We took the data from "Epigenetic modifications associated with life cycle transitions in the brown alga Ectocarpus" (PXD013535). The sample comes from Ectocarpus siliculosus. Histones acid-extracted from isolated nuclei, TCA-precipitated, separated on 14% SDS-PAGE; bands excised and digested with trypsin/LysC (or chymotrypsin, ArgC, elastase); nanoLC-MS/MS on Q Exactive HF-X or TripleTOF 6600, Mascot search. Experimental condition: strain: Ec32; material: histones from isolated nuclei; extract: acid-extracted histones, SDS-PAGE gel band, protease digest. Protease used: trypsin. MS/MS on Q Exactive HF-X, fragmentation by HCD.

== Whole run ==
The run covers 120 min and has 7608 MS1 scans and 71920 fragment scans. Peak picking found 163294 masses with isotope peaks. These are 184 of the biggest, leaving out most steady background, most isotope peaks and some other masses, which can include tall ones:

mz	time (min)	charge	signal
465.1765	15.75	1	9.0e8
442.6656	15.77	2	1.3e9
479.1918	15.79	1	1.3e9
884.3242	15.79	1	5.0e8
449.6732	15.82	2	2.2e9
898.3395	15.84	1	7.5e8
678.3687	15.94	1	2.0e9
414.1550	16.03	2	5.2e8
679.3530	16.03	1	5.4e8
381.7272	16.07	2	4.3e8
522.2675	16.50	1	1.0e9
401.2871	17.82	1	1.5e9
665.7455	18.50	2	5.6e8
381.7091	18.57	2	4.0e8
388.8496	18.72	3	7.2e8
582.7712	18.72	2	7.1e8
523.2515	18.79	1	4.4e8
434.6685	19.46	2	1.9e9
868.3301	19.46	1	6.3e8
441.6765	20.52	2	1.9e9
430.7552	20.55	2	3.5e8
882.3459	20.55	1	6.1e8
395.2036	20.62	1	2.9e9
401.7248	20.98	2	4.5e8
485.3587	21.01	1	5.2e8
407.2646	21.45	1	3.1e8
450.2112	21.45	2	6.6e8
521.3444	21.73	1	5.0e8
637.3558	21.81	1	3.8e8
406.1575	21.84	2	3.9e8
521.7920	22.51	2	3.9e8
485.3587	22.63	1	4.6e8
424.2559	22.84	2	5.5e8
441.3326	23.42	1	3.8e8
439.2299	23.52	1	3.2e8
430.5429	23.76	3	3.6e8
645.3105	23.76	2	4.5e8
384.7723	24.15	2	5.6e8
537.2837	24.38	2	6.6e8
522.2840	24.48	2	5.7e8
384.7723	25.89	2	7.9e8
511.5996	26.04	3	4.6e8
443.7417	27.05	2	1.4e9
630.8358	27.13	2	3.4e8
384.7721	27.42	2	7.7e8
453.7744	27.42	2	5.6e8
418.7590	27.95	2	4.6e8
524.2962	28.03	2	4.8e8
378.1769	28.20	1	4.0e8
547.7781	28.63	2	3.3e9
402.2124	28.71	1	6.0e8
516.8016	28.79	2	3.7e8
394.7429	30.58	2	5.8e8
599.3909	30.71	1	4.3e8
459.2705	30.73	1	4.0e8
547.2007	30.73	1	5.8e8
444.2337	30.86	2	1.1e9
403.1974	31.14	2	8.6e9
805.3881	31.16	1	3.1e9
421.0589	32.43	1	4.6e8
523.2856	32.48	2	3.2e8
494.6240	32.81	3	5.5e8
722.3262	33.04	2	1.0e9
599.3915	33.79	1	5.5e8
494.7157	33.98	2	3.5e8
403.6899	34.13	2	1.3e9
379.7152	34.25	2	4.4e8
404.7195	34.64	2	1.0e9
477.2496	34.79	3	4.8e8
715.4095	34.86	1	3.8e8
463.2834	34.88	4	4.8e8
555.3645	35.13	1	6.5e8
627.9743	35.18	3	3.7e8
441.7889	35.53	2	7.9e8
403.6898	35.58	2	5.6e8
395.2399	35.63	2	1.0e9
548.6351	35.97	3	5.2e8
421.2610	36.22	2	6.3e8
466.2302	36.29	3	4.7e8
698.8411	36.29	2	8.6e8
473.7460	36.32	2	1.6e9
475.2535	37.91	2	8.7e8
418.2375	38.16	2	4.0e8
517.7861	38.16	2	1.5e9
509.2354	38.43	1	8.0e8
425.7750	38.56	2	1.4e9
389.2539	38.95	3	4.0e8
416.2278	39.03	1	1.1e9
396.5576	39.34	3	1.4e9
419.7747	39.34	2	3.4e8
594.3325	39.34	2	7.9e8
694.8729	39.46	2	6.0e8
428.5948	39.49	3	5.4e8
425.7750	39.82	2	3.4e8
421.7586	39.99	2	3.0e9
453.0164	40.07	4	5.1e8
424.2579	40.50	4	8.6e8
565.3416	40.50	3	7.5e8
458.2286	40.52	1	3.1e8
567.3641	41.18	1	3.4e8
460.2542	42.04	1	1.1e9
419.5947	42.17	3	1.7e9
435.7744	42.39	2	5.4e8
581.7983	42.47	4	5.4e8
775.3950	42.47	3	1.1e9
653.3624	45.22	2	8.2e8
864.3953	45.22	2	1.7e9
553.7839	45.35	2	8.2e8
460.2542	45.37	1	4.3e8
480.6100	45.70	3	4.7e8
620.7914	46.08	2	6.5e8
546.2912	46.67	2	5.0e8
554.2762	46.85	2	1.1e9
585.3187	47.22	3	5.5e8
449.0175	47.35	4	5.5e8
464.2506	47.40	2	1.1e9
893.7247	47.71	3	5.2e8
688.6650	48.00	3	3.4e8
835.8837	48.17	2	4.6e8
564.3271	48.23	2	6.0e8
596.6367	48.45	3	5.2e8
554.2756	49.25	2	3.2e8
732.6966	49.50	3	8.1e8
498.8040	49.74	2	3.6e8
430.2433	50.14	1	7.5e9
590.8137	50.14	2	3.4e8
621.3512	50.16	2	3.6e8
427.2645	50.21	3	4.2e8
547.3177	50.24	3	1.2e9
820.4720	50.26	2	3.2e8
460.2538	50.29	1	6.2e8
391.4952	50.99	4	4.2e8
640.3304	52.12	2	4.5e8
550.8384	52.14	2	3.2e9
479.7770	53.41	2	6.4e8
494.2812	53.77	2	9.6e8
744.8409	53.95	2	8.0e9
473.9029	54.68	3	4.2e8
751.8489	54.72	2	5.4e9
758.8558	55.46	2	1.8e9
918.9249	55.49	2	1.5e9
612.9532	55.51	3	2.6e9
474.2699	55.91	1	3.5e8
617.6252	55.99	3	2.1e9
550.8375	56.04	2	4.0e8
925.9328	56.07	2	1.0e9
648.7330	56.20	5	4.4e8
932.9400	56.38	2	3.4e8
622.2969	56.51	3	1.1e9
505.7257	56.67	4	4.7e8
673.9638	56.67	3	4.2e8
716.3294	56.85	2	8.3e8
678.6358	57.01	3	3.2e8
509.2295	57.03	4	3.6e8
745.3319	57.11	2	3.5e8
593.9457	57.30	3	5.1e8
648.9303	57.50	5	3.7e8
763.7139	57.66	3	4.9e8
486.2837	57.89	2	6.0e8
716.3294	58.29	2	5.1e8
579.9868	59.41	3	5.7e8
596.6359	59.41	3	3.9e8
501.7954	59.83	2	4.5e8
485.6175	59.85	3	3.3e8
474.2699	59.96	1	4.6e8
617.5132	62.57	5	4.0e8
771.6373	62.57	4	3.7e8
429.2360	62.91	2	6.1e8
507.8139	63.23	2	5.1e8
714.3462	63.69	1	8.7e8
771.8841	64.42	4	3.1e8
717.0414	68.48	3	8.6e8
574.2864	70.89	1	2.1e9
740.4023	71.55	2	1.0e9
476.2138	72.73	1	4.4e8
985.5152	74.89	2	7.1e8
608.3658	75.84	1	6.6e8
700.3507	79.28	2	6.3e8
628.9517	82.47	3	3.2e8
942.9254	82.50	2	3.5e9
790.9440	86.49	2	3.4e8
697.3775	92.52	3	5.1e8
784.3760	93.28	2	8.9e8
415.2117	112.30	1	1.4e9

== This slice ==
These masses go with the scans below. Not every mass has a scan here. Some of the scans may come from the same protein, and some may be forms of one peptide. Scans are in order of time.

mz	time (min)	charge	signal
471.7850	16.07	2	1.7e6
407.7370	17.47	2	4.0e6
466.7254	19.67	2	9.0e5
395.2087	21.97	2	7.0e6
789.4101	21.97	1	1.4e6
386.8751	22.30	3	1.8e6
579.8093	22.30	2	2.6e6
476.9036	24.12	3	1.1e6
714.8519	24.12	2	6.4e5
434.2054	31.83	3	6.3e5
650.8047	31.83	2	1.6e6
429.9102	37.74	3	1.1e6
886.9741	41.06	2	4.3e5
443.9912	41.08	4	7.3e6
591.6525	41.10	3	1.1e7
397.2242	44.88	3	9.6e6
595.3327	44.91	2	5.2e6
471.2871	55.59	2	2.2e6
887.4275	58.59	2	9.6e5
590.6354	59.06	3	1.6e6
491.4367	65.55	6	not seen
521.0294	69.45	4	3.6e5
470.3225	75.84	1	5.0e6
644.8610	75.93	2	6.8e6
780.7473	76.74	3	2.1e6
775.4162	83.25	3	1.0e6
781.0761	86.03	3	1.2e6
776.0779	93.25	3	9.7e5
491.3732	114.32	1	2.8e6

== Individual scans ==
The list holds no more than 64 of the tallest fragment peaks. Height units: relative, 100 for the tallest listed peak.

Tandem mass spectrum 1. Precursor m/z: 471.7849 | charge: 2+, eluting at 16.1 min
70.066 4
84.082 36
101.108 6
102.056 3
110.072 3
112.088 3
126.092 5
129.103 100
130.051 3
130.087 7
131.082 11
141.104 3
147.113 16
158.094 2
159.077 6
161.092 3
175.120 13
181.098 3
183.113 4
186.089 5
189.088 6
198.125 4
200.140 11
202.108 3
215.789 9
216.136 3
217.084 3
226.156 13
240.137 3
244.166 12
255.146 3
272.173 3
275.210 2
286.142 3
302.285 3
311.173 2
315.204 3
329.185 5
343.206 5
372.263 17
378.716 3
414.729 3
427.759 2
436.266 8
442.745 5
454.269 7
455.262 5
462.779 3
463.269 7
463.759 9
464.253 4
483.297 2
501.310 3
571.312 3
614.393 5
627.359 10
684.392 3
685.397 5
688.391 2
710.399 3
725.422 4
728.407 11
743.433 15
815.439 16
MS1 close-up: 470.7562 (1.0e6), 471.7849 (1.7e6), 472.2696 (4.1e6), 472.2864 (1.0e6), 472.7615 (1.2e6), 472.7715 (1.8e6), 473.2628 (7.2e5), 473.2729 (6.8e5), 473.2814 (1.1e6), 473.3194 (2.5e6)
Likeliest peptide: AKELEPKK [99%]
From: 6-phosphogluconate dehydrogenase, decarboxylating (Esi_0159_0020, D7FLC9)
Identified fragments: 147.11 -> y1, 275.21 -> y2, 372.26 -> y3, 501.31 -> y4, 614.39 -> y5, 743.43 -> y6, 436.27 -> y7++, 200.14 -> b2, 329.19 -> b3, 571.31 -> b5, 129.10 -> y1-H2O, 130.09 -> y1-NH3, 483.30 -> y4-H2O, 725.42 -> y6-H2O, 427.76 -> y7-NH3++, 183.11 -> b2-NH3, 311.17 -> b3-H2O, 462.78 -> precursor-H2O++, 463.27 -> precursor-NH3++, 70.07 -> immonium P, 84.08 -> immonium K-NH3, 101.11 -> immonium K, 102.06 -> immonium E

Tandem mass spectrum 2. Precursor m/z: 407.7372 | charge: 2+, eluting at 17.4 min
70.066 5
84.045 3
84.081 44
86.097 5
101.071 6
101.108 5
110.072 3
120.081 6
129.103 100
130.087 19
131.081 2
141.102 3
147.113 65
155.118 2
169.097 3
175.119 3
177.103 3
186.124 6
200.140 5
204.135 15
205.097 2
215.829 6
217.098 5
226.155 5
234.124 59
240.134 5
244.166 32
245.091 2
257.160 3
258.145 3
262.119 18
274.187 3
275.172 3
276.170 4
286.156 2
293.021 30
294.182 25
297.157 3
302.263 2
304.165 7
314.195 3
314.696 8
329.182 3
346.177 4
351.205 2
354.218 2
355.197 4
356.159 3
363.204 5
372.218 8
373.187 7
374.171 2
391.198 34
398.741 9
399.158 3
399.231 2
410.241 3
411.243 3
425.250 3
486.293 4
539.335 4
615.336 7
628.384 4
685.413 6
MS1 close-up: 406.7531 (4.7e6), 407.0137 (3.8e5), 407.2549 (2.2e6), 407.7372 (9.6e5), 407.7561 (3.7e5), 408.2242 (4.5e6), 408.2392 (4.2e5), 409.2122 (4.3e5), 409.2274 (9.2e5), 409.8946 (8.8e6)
Against scan 1, this peptide measures about 128.10 Da lighter. Recurring here: that scan's b2, b3 and y1. Shifted by that mass, divided by the ion's charge: that scan's y3 to 244.17 (y2 here), y5 to 486.29 (y4 here), y6 to 615.34 (y5 here), y7++ to 372.22 (y6++ here).
Likeliest peptide: AKELEPK [55%]
From: 6-phosphogluconate dehydrogenase, decarboxylating (Esi_0159_0020, D7FLC9), if the peptide is right
Identified fragments: 147.11 -> y1, 244.17 -> y2, 486.29 -> y4, 615.34 -> y5, 372.22 -> y6++, 200.14 -> b2, 329.18 -> b3, 286.16 -> b5++, 129.10 -> y1-H2O, 130.09 -> y1-NH3, 226.16 -> y2-H2O, 355.20 -> y3-H2O, 70.07 -> immonium P, 84.05 -> immonium E-H2O, 84.08 -> immonium K-NH3, 86.10 -> immonium L/I, 101.11 -> immonium K

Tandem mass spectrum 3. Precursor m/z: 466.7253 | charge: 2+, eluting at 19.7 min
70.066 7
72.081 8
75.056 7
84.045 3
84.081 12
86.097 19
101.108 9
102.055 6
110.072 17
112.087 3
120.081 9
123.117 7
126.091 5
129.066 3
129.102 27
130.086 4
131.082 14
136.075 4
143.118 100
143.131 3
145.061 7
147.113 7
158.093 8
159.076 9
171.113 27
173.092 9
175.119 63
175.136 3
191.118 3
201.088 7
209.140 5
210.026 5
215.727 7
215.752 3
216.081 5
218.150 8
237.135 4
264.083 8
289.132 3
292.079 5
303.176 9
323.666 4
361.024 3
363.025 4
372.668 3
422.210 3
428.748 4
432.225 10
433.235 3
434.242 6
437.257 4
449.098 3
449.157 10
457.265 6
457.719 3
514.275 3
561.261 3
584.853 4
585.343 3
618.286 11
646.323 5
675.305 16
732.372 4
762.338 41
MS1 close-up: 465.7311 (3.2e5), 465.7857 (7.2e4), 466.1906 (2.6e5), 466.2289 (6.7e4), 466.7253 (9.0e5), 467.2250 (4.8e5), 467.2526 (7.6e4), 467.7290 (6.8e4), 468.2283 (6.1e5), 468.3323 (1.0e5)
Likeliest peptide: GISGGEEGAR [99%]
From: 6-phosphogluconate dehydrogenase, decarboxylating (Esi_0159_0020, D7FLC9)
Identified fragments: 175.12 -> y1, 303.18 -> y3, 432.23 -> y4, 561.26 -> y5, 618.29 -> y6, 675.31 -> y7, 762.34 -> y8, 171.11 -> b2, 158.09 -> y1-NH3, 372.67 -> y8-H2O++, 143.12 -> a2, 457.72 -> precursor-H2O++, 129.07 -> int GA, 145.06 -> int SG, 84.05 -> immonium E-H2O, 86.10 -> immonium L/I, 102.06 -> immonium E, 112.09 -> immonium R-NH3

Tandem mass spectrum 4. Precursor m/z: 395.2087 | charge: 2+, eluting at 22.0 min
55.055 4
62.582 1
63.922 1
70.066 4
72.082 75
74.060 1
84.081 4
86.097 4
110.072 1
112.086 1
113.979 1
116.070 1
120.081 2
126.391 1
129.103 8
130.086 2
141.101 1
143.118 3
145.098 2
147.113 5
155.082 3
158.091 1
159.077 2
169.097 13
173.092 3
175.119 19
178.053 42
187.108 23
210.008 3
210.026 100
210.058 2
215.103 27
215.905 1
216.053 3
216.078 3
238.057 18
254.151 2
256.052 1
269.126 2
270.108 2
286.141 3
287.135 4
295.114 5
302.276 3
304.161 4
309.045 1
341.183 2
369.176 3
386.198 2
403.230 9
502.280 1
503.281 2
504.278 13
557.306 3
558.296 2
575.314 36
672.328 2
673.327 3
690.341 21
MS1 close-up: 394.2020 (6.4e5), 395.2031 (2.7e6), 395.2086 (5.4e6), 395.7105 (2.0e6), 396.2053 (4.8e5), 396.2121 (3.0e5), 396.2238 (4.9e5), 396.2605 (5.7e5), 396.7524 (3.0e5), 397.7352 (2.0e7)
Likeliest peptide: VDATVER [99%]
From: 6-phosphogluconate dehydrogenase, decarboxylating (Esi_0159_0020, D7FLC9)
Identified fragments: 175.12 -> y1, 304.16 -> y2, 403.23 -> y3, 504.28 -> y4, 575.31 -> y5, 690.34 -> y6, 215.10 -> b2, 286.14 -> b3, 158.09 -> y1-NH3, 287.14 -> y2-NH3, 557.31 -> y5-H2O, 672.33 -> y6-H2O, 369.18 -> b4-H2O, 187.11 -> a2, 145.10 -> int AT-CO, 155.08 -> int AT-H2O, 173.09 -> int AT, 72.08 -> immonium V, 74.06 -> immonium T, 112.09 -> immonium R-NH3

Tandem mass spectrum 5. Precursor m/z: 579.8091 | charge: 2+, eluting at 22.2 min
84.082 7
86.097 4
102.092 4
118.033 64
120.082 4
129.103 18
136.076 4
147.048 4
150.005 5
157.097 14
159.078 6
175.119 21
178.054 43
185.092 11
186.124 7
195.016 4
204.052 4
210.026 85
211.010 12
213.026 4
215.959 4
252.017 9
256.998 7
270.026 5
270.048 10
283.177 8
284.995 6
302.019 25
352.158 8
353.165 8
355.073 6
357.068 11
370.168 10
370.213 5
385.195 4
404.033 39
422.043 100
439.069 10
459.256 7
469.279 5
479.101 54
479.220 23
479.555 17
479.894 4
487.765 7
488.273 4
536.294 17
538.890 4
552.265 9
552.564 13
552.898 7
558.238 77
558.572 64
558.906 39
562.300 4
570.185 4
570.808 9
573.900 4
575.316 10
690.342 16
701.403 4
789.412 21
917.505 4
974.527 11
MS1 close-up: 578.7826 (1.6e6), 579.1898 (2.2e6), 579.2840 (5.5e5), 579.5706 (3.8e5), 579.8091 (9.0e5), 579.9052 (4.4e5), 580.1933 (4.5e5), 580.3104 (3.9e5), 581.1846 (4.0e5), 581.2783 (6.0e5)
Against scan 4, this peptide measures about 369.20 Da heavier. Recurring here: that scan's y1, y5 and y6.
Likeliest peptide: SPGKVDATVER [99%]
From: 6-phosphogluconate dehydrogenase, decarboxylating (Esi_0159_0020, D7FLC9)
Identified fragments: 175.12 -> y1, 575.32 -> y5, 690.34 -> y6, 789.41 -> y7, 917.51 -> y8, 459.26 -> y8++, 974.53 -> y9, 487.77 -> y9++, 536.29 -> y10++, 185.09 -> b2, 370.21 -> b4, 469.28 -> b5, 157.10 -> a2, 570.81 -> precursor-H2O++, 84.08 -> immonium K-NH3

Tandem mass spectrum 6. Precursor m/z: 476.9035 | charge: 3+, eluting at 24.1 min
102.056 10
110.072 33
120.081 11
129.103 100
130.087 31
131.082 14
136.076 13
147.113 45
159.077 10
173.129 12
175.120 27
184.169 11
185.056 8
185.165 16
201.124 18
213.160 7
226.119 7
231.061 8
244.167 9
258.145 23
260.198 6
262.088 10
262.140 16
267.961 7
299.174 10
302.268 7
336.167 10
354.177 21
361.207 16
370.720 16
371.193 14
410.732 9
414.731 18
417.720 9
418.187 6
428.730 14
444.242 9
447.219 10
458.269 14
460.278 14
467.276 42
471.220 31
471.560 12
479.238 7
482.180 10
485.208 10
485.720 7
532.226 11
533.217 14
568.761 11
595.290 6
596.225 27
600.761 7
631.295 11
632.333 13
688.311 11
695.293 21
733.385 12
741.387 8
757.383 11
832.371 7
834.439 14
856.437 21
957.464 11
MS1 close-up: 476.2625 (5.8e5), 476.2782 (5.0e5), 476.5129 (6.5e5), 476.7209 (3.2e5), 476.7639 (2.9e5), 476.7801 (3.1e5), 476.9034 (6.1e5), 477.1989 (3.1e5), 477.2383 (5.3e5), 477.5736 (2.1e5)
Likeliest peptide: KDDLTDSGHVVDK [99%]
From: 6-phosphogluconate dehydrogenase, decarboxylating (Esi_0159_0020, D7FLC9)
Identified fragments: 147.11 -> y1, 262.14 -> y2, 361.21 -> y3, 460.28 -> y4, 299.17 -> y5++, 741.39 -> y7, 371.19 -> y7++, 957.46 -> y9, 479.24 -> y9++, 688.31 -> b6, 832.37 -> b8, 129.10 -> y1-H2O, 130.09 -> y1-NH3, 226.12 -> b2-H2O, 471.22 -> precursor-NH3+++, 110.07 -> immonium H

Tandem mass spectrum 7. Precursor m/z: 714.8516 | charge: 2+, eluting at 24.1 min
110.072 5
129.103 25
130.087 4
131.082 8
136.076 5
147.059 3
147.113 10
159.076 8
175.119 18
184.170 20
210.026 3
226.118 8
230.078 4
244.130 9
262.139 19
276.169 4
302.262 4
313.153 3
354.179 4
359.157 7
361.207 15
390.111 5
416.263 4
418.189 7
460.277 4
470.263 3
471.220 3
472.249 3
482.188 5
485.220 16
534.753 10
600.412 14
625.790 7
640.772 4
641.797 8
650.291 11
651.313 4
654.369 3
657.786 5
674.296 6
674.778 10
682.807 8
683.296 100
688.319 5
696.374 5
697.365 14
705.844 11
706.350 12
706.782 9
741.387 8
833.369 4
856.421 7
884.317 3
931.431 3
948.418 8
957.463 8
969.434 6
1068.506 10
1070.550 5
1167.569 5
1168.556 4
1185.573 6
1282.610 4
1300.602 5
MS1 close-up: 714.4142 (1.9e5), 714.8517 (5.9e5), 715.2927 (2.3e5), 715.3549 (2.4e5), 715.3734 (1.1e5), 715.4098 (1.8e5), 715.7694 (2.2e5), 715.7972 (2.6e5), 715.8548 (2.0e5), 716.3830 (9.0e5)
Same neutral mass as scan 6, at another charge and at about the same time. Shared peaks include that scan's b6, y1, y2, y3, y4, y7 and y9.
Likeliest peptide: KDDLTDSGHVVDK [99%]
From: 6-phosphogluconate dehydrogenase, decarboxylating (Esi_0159_0020, D7FLC9)
Identified fragments: 147.11 -> y1, 262.14 -> y2, 361.21 -> y3, 460.28 -> y4, 654.37 -> y6, 741.39 -> y7, 856.42 -> y8, 957.46 -> y9, 1070.55 -> y10, 1185.57 -> y11, 1300.60 -> y12, 244.13 -> b2, 359.16 -> b3, 472.25 -> b4, 688.32 -> b6, 969.43 -> b9, 485.22 -> b9++, 1068.51 -> b10, 534.75 -> b10++, 1167.57 -> b11, 1282.61 -> b12, 641.80 -> b12++, 129.10 -> y1-H2O, 130.09 -> y1-NH3, 1168.56 -> y11-NH3, 226.12 -> b2-H2O, 705.84 -> precursor-H2O++, 706.35 -> precursor-NH3++, 110.07 -> immonium H

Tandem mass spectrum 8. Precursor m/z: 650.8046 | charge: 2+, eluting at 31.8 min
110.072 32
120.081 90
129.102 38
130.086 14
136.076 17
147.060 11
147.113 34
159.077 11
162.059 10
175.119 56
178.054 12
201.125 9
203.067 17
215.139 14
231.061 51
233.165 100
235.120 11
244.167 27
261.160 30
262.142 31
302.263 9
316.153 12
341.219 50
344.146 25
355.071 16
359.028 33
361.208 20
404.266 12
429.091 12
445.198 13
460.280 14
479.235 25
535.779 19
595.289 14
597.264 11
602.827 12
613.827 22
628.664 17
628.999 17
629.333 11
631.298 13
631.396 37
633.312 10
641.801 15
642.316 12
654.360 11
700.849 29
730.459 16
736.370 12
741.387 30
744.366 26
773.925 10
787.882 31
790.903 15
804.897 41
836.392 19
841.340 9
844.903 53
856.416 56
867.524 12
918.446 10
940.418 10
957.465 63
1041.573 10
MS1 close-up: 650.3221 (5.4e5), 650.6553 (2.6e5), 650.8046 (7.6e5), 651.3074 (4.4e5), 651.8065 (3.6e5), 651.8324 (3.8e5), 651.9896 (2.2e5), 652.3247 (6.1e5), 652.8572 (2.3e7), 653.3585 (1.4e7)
Relative to scan 7, this peptide measures about 128.09 Da lighter. Shared peaks include scan 7's y1, y2, y3, y4, y6, y7, y8 and y9. Moved by the same mass: that scan's b3 to 231.06 (b2 here), b4 to 344.15 (b3 here), b9 to 841.34 (b8 here).
Likeliest peptide: DDLTDSGHVVDK [99%]
From: 6-phosphogluconate dehydrogenase, decarboxylating (Esi_0159_0020, D7FLC9)
Identified fragments: 147.11 -> y1, 262.14 -> y2, 361.21 -> y3, 460.28 -> y4, 654.36 -> y6, 741.39 -> y7, 856.42 -> y8, 957.47 -> y9, 479.24 -> y9++, 535.78 -> y10++, 231.06 -> b2, 344.15 -> b3, 445.20 -> b4, 841.34 -> b8, 129.10 -> y1-H2O, 130.09 -> y1-NH3, 203.07 -> a2, 316.15 -> a3, 641.80 -> precursor-H2O++, 110.07 -> immonium H

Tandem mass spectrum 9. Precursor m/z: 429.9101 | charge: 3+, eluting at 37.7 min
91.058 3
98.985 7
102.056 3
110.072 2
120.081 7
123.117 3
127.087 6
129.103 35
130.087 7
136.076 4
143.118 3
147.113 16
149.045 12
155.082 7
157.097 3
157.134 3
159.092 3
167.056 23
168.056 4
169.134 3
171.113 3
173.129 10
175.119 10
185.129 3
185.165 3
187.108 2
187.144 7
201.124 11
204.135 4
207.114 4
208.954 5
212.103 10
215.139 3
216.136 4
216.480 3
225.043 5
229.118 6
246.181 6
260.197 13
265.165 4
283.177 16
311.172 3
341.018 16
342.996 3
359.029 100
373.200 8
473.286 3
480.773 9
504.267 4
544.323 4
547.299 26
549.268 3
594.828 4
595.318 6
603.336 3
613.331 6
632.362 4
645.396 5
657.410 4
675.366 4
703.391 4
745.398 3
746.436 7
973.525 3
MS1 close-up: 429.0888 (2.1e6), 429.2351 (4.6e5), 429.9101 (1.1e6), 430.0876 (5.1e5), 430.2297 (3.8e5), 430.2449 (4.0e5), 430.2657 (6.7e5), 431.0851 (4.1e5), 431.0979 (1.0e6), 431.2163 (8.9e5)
Likeliest peptide: VSKEQLVEDIK [90%]
From: 6-phosphogluconate dehydrogenase, decarboxylating (Esi_0159_0020, D7FLC9)
Identified fragments: 147.11 -> y1, 260.20 -> y2, 504.27 -> y4, 603.34 -> y5, 973.53 -> y8, 594.83 -> y10++, 187.11 -> b2, 129.10 -> y1-H2O, 130.09 -> y1-NH3, 102.06 -> immonium E

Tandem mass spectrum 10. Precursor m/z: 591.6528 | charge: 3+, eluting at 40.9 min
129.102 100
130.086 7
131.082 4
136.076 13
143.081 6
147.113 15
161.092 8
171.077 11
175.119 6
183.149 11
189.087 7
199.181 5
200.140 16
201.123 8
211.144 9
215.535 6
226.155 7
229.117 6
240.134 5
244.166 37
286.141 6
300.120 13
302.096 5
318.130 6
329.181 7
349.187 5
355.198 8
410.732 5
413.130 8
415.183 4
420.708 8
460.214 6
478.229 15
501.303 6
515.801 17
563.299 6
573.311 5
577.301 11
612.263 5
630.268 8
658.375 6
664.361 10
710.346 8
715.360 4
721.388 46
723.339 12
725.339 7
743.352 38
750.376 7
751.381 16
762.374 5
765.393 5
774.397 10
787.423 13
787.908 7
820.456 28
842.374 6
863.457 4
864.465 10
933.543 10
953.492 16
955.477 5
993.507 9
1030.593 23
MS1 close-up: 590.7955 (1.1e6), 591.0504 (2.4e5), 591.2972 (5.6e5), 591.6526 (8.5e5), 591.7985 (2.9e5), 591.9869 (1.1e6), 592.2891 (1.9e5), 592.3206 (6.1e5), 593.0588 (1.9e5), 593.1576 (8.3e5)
Likeliest peptide: AKEEGDLPLVGYKEPK [99%]
From: 6-phosphogluconate dehydrogenase, decarboxylating (Esi_0159_0020, D7FLC9)
Identified fragments: 147.11 -> y1, 244.17 -> y2, 501.30 -> y4, 664.36 -> y5, 721.39 -> y6, 820.46 -> y7, 410.73 -> y7++, 933.54 -> y8, 1030.59 -> y9, 515.80 -> y9++, 200.14 -> b2, 329.18 -> b3, 630.27 -> b6, 743.35 -> b7, 420.71 -> b8++, 953.49 -> b9, 765.39 -> b14++, 129.10 -> y1-H2O, 130.09 -> y1-NH3, 226.16 -> y2-H2O, 355.20 -> y3-H2O, 612.26 -> b6-H2O, 725.34 -> b7-H2O, 715.36 -> a7, 183.15 -> int LP-CO, 201.12 -> int DL-CO, 211.14 -> int LP, 229.12 -> int DL, 286.14 -> int GDL, 302.10 -> int EGD, 349.19 -> int GYK, 415.18 -> int EGDL, 478.23 -> int GYKE, 136.08 -> immonium Y

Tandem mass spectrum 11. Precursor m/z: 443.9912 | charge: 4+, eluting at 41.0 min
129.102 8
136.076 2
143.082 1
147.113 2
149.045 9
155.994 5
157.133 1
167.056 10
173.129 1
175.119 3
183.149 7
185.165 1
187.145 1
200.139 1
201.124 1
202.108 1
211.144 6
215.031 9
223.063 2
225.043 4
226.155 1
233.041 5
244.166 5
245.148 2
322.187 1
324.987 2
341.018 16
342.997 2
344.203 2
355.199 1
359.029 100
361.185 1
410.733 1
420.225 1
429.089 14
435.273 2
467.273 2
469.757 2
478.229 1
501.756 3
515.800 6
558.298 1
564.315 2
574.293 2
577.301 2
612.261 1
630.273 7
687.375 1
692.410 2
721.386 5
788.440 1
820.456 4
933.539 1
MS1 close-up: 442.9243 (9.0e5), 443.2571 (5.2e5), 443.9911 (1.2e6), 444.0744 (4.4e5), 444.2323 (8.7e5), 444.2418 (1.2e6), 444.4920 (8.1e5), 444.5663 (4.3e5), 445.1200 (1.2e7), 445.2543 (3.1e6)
Same neutral mass as scan 10, in a different charge state and at about the same time. The peaks in common include that scan's b6, y1, y2, y6, y7, y7++, y8 and y9++.
Likeliest peptide: AKEEGDLPLVGYKEPK [99%]
From: 6-phosphogluconate dehydrogenase, decarboxylating (Esi_0159_0020, D7FLC9)
Identified fragments: 147.11 -> y1, 244.17 -> y2, 721.39 -> y6, 820.46 -> y7, 410.73 -> y7++, 933.54 -> y8, 467.27 -> y8++, 515.80 -> y9++, 344.20 -> y9+++, 200.14 -> b2, 630.27 -> b6, 129.10 -> y1-H2O, 226.16 -> y2-H2O, 355.20 -> y3-H2O, 612.26 -> b6-H2O, 136.08 -> immonium Y

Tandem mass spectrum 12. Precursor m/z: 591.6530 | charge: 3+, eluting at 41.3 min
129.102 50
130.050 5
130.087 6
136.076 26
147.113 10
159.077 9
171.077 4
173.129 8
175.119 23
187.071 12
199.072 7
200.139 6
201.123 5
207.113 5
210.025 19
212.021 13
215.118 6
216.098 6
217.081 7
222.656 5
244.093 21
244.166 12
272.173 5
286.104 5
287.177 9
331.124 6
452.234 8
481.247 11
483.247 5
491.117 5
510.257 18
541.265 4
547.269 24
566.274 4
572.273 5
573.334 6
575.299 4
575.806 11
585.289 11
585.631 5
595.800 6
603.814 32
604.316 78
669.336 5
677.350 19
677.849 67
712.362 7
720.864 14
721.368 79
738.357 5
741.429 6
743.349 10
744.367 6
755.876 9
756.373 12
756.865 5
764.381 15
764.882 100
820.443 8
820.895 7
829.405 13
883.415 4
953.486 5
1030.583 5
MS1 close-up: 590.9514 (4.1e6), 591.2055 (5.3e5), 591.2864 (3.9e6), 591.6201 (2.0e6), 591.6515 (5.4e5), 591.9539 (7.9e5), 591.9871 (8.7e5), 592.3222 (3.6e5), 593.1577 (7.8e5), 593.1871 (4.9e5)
Same precursor as scan 10 and at about the same time. The peaks in common include that scan's b2, b7, b9, y1, y2, y7 and y9.
Likeliest peptide: AKEEGDLPLVGYKEPK [90%]
From: 6-phosphogluconate dehydrogenase, decarboxylating (Esi_0159_0020, D7FLC9)
Identified fragments: 147.11 -> y1, 244.17 -> y2, 721.37 -> y6, 820.44 -> y7, 1030.58 -> y9, 200.14 -> b2, 743.35 -> b7, 953.49 -> b9, 129.10 -> y1-H2O, 130.09 -> y1-NH3, 756.37 -> b14-H2O++, 756.87 -> b14-NH3++, 136.08 -> immonium Y

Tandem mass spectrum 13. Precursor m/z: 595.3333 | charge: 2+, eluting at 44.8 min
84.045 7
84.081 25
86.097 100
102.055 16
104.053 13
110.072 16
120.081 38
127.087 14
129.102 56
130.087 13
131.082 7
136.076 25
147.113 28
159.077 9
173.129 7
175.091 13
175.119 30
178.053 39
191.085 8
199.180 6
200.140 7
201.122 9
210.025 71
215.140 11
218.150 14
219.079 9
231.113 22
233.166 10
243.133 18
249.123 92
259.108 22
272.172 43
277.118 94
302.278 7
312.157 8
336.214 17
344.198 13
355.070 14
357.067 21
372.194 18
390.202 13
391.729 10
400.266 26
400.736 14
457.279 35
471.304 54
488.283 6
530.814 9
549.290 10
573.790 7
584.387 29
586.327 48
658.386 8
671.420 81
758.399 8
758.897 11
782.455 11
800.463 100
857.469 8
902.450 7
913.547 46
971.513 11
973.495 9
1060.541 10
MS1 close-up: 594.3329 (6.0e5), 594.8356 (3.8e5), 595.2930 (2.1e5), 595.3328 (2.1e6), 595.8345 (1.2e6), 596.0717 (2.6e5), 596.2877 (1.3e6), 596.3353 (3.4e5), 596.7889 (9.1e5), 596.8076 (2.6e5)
Likeliest peptide: EFIESLAKPR [99%]
From: 6-phosphogluconate dehydrogenase, decarboxylating (Esi_0159_0020, D7FLC9)
Identified fragments: 175.12 -> y1, 272.17 -> y2, 400.27 -> y3, 471.30 -> y4, 584.39 -> y5, 671.42 -> y6, 336.21 -> y6++, 800.46 -> y7, 400.74 -> y7++, 913.55 -> y8, 457.28 -> y8++, 530.81 -> y9++, 277.12 -> b2, 390.20 -> b3, 782.46 -> y7-H2O, 391.73 -> y7-H2O++, 259.11 -> b2-H2O, 372.19 -> b3-H2O, 102.06 -> a1, 249.12 -> a2, 586.33 -> precursor-H2O++, 173.13 -> int SL-CO, 200.14 -> int AK, 201.12 -> int SL, 215.14 -> int IE-CO, 243.13 -> int IE, 84.05 -> immonium E-H2O, 84.08 -> immonium K-NH3, 86.10 -> immonium L/I, 120.08 -> immonium F

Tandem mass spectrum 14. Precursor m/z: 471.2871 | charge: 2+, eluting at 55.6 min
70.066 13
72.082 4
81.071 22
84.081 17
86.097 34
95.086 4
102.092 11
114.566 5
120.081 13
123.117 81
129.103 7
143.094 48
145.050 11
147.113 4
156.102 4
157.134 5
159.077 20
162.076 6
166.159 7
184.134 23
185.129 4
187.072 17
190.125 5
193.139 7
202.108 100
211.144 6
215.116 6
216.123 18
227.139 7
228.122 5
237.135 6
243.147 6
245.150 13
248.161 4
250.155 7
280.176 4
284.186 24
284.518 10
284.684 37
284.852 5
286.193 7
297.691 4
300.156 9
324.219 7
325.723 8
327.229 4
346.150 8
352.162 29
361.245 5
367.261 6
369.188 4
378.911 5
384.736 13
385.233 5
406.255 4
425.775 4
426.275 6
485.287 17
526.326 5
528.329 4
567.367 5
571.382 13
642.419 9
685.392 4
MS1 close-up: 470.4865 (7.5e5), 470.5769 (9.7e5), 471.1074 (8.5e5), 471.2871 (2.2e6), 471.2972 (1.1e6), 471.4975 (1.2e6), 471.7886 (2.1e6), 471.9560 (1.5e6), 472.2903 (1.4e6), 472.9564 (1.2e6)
Likeliest peptide: DALAPIITK [75%]
From: 6-phosphogluconate dehydrogenase, decarboxylating (Esi_0159_0020, D7FLC9), if the peptide is right
Identified fragments: 147.11 -> y1, 248.16 -> y2, 361.25 -> y3, 571.38 -> y5, 286.19 -> y5++, 642.42 -> y6, 187.07 -> b2, 300.16 -> b3, 129.10 -> y1-H2O, 159.08 -> a2, 70.07 -> immonium P, 84.08 -> immonium K-NH3, 86.10 -> immonium L/I

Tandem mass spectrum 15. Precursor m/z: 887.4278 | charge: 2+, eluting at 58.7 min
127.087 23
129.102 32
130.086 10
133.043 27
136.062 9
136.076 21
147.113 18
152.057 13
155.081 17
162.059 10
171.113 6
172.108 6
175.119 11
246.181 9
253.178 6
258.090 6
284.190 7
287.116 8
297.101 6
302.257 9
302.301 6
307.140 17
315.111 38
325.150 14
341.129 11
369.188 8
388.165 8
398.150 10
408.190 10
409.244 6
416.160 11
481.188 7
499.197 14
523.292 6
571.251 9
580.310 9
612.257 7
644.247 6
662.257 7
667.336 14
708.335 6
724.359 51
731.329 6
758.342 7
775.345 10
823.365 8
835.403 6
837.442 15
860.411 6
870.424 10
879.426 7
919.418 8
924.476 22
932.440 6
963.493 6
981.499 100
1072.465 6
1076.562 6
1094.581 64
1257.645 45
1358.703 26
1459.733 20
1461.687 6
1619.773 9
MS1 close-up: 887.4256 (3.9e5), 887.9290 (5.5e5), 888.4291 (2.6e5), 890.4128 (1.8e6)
Likeliest peptide: GPC(cam)TTYLGSIGSGNYVK [99%]
From: 6-phosphogluconate dehydrogenase, decarboxylating (Esi_0159_0020, D7FLC9)
Identified fragments: 147.11 -> y1, 246.18 -> y2, 409.24 -> y3, 523.29 -> y4, 580.31 -> y5, 667.34 -> y6, 724.36 -> y7, 837.44 -> y8, 924.48 -> y9, 981.50 -> y10, 1094.58 -> y11, 1257.65 -> y12, 1358.70 -> y13, 1459.73 -> y14, 1619.77 -> y15, 155.08 -> b2, 315.11 -> b3, 416.16 -> b4, 129.10 -> y1-H2O, 130.09 -> y1-NH3, 963.49 -> y10-H2O, 1076.56 -> y11-H2O, 297.10 -> b3-H2O, 398.15 -> b4-H2O, 499.20 -> b5-H2O, 662.26 -> b6-H2O, 775.35 -> b7-H2O, 127.09 -> a2, 287.12 -> a3, 388.17 -> a4, 171.11 -> int LG, 258.09 -> int PC(cam), 133.04 -> immonium C(cam), 136.08 -> immonium Y

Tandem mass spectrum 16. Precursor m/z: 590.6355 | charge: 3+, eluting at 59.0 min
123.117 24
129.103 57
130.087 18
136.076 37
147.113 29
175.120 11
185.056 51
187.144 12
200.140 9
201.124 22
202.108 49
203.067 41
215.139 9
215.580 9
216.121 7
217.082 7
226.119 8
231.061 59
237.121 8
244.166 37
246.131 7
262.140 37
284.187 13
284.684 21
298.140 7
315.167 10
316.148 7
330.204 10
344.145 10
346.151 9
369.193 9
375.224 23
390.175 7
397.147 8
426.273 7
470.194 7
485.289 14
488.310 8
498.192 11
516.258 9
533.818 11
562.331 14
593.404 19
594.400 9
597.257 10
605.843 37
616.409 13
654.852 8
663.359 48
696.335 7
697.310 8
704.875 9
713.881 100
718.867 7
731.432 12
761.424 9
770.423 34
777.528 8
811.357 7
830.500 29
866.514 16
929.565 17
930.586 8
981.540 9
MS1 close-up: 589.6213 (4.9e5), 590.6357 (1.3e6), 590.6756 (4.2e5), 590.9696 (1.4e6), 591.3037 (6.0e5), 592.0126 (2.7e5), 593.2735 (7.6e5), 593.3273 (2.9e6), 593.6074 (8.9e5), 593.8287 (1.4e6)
Compared with scan 8, this peptide measures about 469.29 Da heavier. Recurring here: scan 8's b2, b3, y1 and y2. Moved by the same mass, divided by the ion's charge: that scan's y3 to 830.50 (y7 here), y4 to 929.57 (y8 here), y9++ to 713.88 (y13++ here), y10++ to 770.42 (y14++ here).
Likeliest peptide: DDLTDSGHVVDKILDK [99%]
From: 6-phosphogluconate dehydrogenase, decarboxylating (Esi_0159_0020, D7FLC9)
Identified fragments: 147.11 -> y1, 262.14 -> y2, 375.22 -> y3, 488.31 -> y4, 616.41 -> y5, 731.43 -> y6, 830.50 -> y7, 929.57 -> y8, 533.82 -> y9++, 562.33 -> y10++, 605.84 -> y11++, 663.36 -> y12++, 713.88 -> y13++, 770.42 -> y14++, 231.06 -> b2, 344.15 -> b3, 129.10 -> y1-H2O, 130.09 -> y1-NH3, 704.88 -> y13-H2O++, 761.42 -> y14-H2O++, 203.07 -> a2, 316.15 -> a3, 187.14 -> int LT-CO, 215.14 -> int LT, 217.08 -> int TD, 397.15 -> int DSGH

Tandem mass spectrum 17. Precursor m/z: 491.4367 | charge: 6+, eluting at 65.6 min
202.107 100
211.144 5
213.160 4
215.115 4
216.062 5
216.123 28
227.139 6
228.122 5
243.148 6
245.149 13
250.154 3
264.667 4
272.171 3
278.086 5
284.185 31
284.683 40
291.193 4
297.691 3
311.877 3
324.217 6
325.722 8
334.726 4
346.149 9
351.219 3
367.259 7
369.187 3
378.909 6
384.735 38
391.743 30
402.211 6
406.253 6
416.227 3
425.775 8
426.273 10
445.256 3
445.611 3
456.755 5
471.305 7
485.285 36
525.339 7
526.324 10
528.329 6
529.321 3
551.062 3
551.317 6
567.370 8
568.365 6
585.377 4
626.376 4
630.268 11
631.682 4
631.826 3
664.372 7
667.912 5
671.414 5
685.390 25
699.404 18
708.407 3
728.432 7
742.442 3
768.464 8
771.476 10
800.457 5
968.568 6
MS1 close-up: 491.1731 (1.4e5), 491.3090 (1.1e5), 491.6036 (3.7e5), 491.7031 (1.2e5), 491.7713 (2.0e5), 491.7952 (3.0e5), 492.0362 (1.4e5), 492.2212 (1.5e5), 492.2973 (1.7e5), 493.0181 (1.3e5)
Compared with scan 13, the neutral mass is about 1753.92 Da heavier. The peaks in common include that scan's y2, y4, y6 and y7.
Likeliest peptide: AKEEGDLPLVGYKEPKEFIESLAKPR [60%]
From: 6-phosphogluconate dehydrogenase, decarboxylating (Esi_0159_0020, D7FLC9), if the peptide is right
Identified fragments: 272.17 -> y2, 471.31 -> y4, 671.41 -> y6, 800.46 -> y7, 664.37 -> y17+++, 630.27 -> b6, 567.37 -> y5-NH3, 284.19 -> y5-NH3++, 699.40 -> y12-NH3++

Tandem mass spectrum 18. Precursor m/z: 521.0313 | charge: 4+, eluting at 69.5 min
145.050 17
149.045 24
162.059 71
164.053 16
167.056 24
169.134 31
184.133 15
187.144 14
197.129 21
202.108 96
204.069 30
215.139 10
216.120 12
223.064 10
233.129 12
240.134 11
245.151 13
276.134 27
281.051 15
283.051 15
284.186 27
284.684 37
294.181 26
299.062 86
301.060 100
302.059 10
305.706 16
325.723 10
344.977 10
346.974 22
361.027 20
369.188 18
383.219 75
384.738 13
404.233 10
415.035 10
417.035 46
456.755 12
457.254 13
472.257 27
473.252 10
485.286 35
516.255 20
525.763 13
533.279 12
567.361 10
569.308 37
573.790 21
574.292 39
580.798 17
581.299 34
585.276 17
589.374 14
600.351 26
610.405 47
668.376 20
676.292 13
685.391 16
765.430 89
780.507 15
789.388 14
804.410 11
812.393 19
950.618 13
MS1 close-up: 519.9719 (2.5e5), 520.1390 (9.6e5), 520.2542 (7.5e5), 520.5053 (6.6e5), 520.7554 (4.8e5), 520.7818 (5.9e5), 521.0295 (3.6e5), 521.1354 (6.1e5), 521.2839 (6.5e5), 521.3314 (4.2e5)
Likeliest peptide: VSKEQLVEDIKAALYC(cam)SK [60%]
From: 6-phosphogluconate dehydrogenase, decarboxylating (Esi_0159_0020, D7FLC9), if the peptide is right
Identified fragments: 812.39 -> y7, 685.39 -> b6, 457.25 -> b8++

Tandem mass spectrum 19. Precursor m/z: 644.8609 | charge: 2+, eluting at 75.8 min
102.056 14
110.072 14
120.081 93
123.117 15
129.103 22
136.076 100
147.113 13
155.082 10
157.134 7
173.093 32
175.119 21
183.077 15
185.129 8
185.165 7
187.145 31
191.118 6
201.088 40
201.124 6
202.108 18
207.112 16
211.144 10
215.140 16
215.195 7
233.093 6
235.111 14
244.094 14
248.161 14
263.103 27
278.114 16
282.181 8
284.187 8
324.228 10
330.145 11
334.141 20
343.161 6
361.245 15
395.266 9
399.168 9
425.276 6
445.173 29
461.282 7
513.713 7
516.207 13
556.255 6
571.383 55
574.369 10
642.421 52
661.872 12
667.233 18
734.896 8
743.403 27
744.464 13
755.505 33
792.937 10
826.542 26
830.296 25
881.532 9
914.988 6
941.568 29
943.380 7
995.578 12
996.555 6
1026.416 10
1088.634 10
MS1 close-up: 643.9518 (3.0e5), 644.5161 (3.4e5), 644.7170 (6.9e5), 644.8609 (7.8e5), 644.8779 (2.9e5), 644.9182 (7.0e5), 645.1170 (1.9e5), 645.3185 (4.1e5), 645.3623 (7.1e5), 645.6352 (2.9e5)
Likeliest peptide: EAFDALAPIITK [99%]
From: 6-phosphogluconate dehydrogenase, decarboxylating (Esi_0159_0020, D7FLC9)
Identified fragments: 147.11 -> y1, 248.16 -> y2, 361.25 -> y3, 571.38 -> y5, 642.42 -> y6, 755.51 -> y7, 826.54 -> y8, 941.57 -> y9, 1088.63 -> y10, 201.09 -> b2, 129.10 -> y1-H2O, 183.08 -> b2-H2O, 330.15 -> b3-H2O, 445.17 -> b4-H2O, 516.21 -> b5-H2O, 102.06 -> a1, 173.09 -> a2, 157.13 -> int AL-CO, 185.13 -> int AL, 187.15 -> int IT-CO, 211.14 -> int PI, 215.14 -> int IT, 263.10 -> int FD, 282.18 -> int LAP, 324.23 -> int PII, 334.14 -> int AFD, 395.27 -> int LAPI, 425.28 -> int PIIT, 120.08 -> immonium F

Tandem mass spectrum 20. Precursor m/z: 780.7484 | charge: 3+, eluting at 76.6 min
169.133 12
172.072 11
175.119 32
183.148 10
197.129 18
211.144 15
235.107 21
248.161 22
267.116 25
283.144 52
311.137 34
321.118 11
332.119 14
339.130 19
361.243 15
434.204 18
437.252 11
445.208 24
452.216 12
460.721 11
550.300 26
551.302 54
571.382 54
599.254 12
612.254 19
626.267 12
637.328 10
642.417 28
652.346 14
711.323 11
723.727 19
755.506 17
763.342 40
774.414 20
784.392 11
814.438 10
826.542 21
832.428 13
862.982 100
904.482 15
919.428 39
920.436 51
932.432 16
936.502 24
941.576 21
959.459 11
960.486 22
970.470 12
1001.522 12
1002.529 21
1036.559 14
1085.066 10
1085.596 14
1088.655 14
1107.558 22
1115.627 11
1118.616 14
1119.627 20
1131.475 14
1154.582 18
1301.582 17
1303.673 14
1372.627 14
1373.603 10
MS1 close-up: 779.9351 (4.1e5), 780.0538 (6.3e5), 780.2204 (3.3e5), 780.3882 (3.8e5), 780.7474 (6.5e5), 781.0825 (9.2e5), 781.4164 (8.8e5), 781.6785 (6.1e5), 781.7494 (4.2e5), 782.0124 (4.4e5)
Relative to scan 19, the neutral mass is about 1051.52 Da heavier. Shared peaks include scan 19's y2, y3, y5, y6, y7, y8 and y9.
Likeliest peptide: NGPSLM(ox)PGGPKEAFDALAPIITK [99%]
From: 6-phosphogluconate dehydrogenase, decarboxylating (Esi_0159_0020, D7FLC9)
Identified fragments: 248.16 -> y2, 361.24 -> y3, 571.38 -> y5, 642.42 -> y6, 755.51 -> y7, 826.54 -> y8, 941.58 -> y9, 862.98 -> y17++, 936.50 -> y18++, 1036.56 -> y20++, 723.73 -> y21+++, 172.07 -> b2, 339.13 -> b4-NH3, 452.22 -> b5-NH3, 599.25 -> b6-NH3, 437.25 -> int PGGPK

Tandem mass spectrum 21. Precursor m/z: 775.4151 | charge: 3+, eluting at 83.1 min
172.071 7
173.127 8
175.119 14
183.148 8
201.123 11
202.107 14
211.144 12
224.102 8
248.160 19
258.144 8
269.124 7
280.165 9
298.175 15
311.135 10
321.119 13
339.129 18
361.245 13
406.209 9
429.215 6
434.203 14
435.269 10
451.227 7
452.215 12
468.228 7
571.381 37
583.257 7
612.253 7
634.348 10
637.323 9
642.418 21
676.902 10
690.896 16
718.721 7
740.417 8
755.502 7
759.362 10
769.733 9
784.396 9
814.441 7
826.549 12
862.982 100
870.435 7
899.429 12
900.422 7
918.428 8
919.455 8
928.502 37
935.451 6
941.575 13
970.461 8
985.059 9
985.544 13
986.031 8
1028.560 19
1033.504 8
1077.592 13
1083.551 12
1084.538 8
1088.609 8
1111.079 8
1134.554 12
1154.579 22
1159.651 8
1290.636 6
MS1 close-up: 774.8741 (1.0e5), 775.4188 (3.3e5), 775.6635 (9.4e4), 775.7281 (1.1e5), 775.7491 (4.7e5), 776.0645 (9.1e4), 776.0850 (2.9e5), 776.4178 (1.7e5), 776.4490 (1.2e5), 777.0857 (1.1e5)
Compared with scan 20, the neutral mass is about 16.00 Da lighter. The peaks in common include that scan's b2, y2, y3, y5, y6, y7, y9 and y17++. Moved by the same mass, divided by the ion's charge: that scan's y18++ to 928.50, y20++ to 1028.56.
Likeliest peptide: NGPSLMPGGPKEAFDALAPIITK [99%]
From: 6-phosphogluconate dehydrogenase, decarboxylating (Esi_0159_0020, D7FLC9)
Identified fragments: 248.16 -> y2, 361.25 -> y3, 571.38 -> y5, 642.42 -> y6, 755.50 -> y7, 941.58 -> y9, 862.98 -> y17++, 928.50 -> y18++, 1028.56 -> y20++, 172.07 -> b2, 269.12 -> b3, 339.13 -> b4-NH3, 451.23 -> b5-H2O, 452.22 -> b5-NH3, 583.26 -> b6-NH3, 769.73 -> precursor-NH3+++, 173.13 -> int SL-CO, 183.15 -> int PI-CO, 201.12 -> int SL, 211.14 -> int PI, 258.14 -> int KE, 280.17 -> int PSL-H2O, 298.18 -> int PSL, 429.22 -> int PSLM

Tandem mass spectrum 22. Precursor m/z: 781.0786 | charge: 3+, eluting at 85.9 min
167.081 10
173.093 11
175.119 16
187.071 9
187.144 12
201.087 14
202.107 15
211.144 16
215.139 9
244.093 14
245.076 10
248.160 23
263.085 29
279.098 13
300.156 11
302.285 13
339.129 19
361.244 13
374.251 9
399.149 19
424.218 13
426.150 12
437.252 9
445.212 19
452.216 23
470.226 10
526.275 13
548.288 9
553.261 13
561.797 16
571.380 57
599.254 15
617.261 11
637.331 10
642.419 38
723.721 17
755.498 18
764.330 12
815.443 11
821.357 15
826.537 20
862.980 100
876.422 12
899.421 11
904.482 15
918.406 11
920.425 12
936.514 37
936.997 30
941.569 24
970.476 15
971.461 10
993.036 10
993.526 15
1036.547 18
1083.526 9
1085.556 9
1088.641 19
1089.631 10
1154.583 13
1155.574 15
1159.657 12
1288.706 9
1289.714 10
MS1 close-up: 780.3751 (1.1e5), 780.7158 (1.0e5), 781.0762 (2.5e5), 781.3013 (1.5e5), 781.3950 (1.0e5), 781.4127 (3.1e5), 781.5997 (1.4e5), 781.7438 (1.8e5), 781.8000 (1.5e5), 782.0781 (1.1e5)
Against scan 20, the neutral mass is about 0.99 Da heavier. Shared peaks include scan 20's y6, y7, y8, y9, y17++, y18++, y20++ and y21+++.
Likeliest peptide: N(deam)GPSLM(ox)PGGPKEAFDALAPIITK [98%]
From: 6-phosphogluconate dehydrogenase, decarboxylating (Esi_0159_0020, D7FLC9)
Identified fragments: 248.16 -> y2, 361.24 -> y3, 571.38 -> y5, 642.42 -> y6, 755.50 -> y7, 826.54 -> y8, 941.57 -> y9, 1088.64 -> y10, 1159.66 -> y11, 1288.71 -> y12, 862.98 -> y17++, 936.51 -> y18++, 993.04 -> y19++, 1036.55 -> y20++, 723.72 -> y21+++, 470.23 -> b5, 617.26 -> b6, 339.13 -> b4-H2O, 452.22 -> b5-H2O, 553.26 -> b6-CH4SO, 599.25 -> b6-H2O, 173.09 -> int EA-CO, 187.07 -> int DA, 187.14 -> int IT-CO, 201.09 -> int EA, 211.14 -> int PI, 215.14 -> int IT, 300.16 -> int DAL, 437.25 -> int PGGPK, 445.21 -> int PSLM(ox), 1289.71 -> y12 isotope

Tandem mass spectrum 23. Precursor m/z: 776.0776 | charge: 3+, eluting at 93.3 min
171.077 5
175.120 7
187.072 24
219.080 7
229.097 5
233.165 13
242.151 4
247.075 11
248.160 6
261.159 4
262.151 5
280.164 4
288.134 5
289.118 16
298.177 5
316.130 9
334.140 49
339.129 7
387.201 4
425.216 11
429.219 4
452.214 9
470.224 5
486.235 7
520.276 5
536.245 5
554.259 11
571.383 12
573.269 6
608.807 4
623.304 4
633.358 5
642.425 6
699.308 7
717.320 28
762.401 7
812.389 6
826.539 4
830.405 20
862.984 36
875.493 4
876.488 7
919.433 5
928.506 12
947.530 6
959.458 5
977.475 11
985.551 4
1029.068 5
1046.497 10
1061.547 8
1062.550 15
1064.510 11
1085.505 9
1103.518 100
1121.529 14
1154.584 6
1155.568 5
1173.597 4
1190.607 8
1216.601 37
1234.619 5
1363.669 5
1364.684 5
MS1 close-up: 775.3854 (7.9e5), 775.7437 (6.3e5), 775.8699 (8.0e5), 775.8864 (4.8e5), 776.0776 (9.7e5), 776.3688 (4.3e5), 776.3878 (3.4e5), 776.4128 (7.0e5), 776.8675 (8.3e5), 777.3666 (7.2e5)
Likeliest peptide: N(deam)GPSLMPGGPKEAFDALAPIITK picked at isotope +1 [90%]
From: 6-phosphogluconate dehydrogenase, decarboxylating (Esi_0159_0020, D7FLC9)
Identified fragments: 248.16 -> y2, 571.38 -> y5, 642.43 -> y6, 826.54 -> y8, 862.98 -> y17++, 928.51 -> y18++, 470.22 -> b5, 339.13 -> b4-H2O, 452.21 -> b5-H2O

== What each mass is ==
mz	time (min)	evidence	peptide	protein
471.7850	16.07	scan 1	AKELEPKK	6-phosphogluconate dehydrogenase, decarboxylating (D7FLC9)
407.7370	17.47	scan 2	AKELEPK (uncertain)	6-phosphogluconate dehydrogenase, decarboxylating (D7FLC9), if the peptide is right
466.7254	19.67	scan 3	GISGGEEGAR	6-phosphogluconate dehydrogenase, decarboxylating (D7FLC9)
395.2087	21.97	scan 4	VDATVER	6-phosphogluconate dehydrogenase, decarboxylating (D7FLC9)
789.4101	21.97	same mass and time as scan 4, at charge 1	VDATVER	6-phosphogluconate dehydrogenase, decarboxylating (D7FLC9)
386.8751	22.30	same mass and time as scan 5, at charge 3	SPGKVDATVER	6-phosphogluconate dehydrogenase, decarboxylating (D7FLC9)
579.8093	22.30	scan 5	SPGKVDATVER	6-phosphogluconate dehydrogenase, decarboxylating (D7FLC9)
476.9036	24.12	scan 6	KDDLTDSGHVVDK	6-phosphogluconate dehydrogenase, decarboxylating (D7FLC9)
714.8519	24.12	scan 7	KDDLTDSGHVVDK	6-phosphogluconate dehydrogenase, decarboxylating (D7FLC9)
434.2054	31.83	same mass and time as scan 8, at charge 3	DDLTDSGHVVDK	6-phosphogluconate dehydrogenase, decarboxylating (D7FLC9)
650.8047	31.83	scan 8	DDLTDSGHVVDK	6-phosphogluconate dehydrogenase, decarboxylating (D7FLC9)
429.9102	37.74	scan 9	VSKEQLVEDIK	6-phosphogluconate dehydrogenase, decarboxylating (D7FLC9)
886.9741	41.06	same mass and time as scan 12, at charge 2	AKEEGDLPLVGYKEPK	6-phosphogluconate dehydrogenase, decarboxylating (D7FLC9)
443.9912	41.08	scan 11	AKEEGDLPLVGYKEPK	6-phosphogluconate dehydrogenase, decarboxylating (D7FLC9)
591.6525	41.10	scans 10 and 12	AKEEGDLPLVGYKEPK	6-phosphogluconate dehydrogenase, decarboxylating (D7FLC9)
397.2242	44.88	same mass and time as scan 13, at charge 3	EFIESLAKPR	6-phosphogluconate dehydrogenase, decarboxylating (D7FLC9)
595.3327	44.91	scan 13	EFIESLAKPR	6-phosphogluconate dehydrogenase, decarboxylating (D7FLC9)
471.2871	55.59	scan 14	DALAPIITK (uncertain)	6-phosphogluconate dehydrogenase, decarboxylating (D7FLC9), if the peptide is right
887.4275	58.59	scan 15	GPC(cam)TTYLGSIGSGNYVK	6-phosphogluconate dehydrogenase, decarboxylating (D7FLC9)
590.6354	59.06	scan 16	DDLTDSGHVVDKILDK	6-phosphogluconate dehydrogenase, decarboxylating (D7FLC9)
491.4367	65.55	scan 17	AKEEGDLPLVGYKEPKEFIESLAKPR (uncertain)	6-phosphogluconate dehydrogenase, decarboxylating (D7FLC9), if the peptide is right
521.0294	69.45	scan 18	VSKEQLVEDIKAALYC(cam)SK (uncertain)	6-phosphogluconate dehydrogenase, decarboxylating (D7FLC9), if the peptide is right
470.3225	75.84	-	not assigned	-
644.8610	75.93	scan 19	EAFDALAPIITK	6-phosphogluconate dehydrogenase, decarboxylating (D7FLC9)
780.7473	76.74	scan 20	NGPSLM(ox)PGGPKEAFDALAPIITK	6-phosphogluconate dehydrogenase, decarboxylating (D7FLC9)
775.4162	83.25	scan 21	NGPSLMPGGPKEAFDALAPIITK	6-phosphogluconate dehydrogenase, decarboxylating (D7FLC9)
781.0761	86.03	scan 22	N(deam)GPSLM(ox)PGGPKEAFDALAPIITK	6-phosphogluconate dehydrogenase, decarboxylating (D7FLC9)
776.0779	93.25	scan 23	N(deam)GPSLMPGGPKEAFDALAPIITK picked at isotope +1	6-phosphogluconate dehydrogenase, decarboxylating (D7FLC9)
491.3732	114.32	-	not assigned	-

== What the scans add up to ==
- Scans 1, 3, 4, 5, 6, 7, 8, 9, 10, 11, 12, 13, 15, 16, 19, 20, 21, 22 and 23: 13 peptides of 6-phosphogluconate dehydrogenase, decarboxylating (Esi_0159_0020, D7FLC9). These scans cover residues 43-79, 123-130, 137-169, 177-193, 252-268 and 324-334 of its 496 residues. Scans 2, 14, 17 and 18 may belong here too.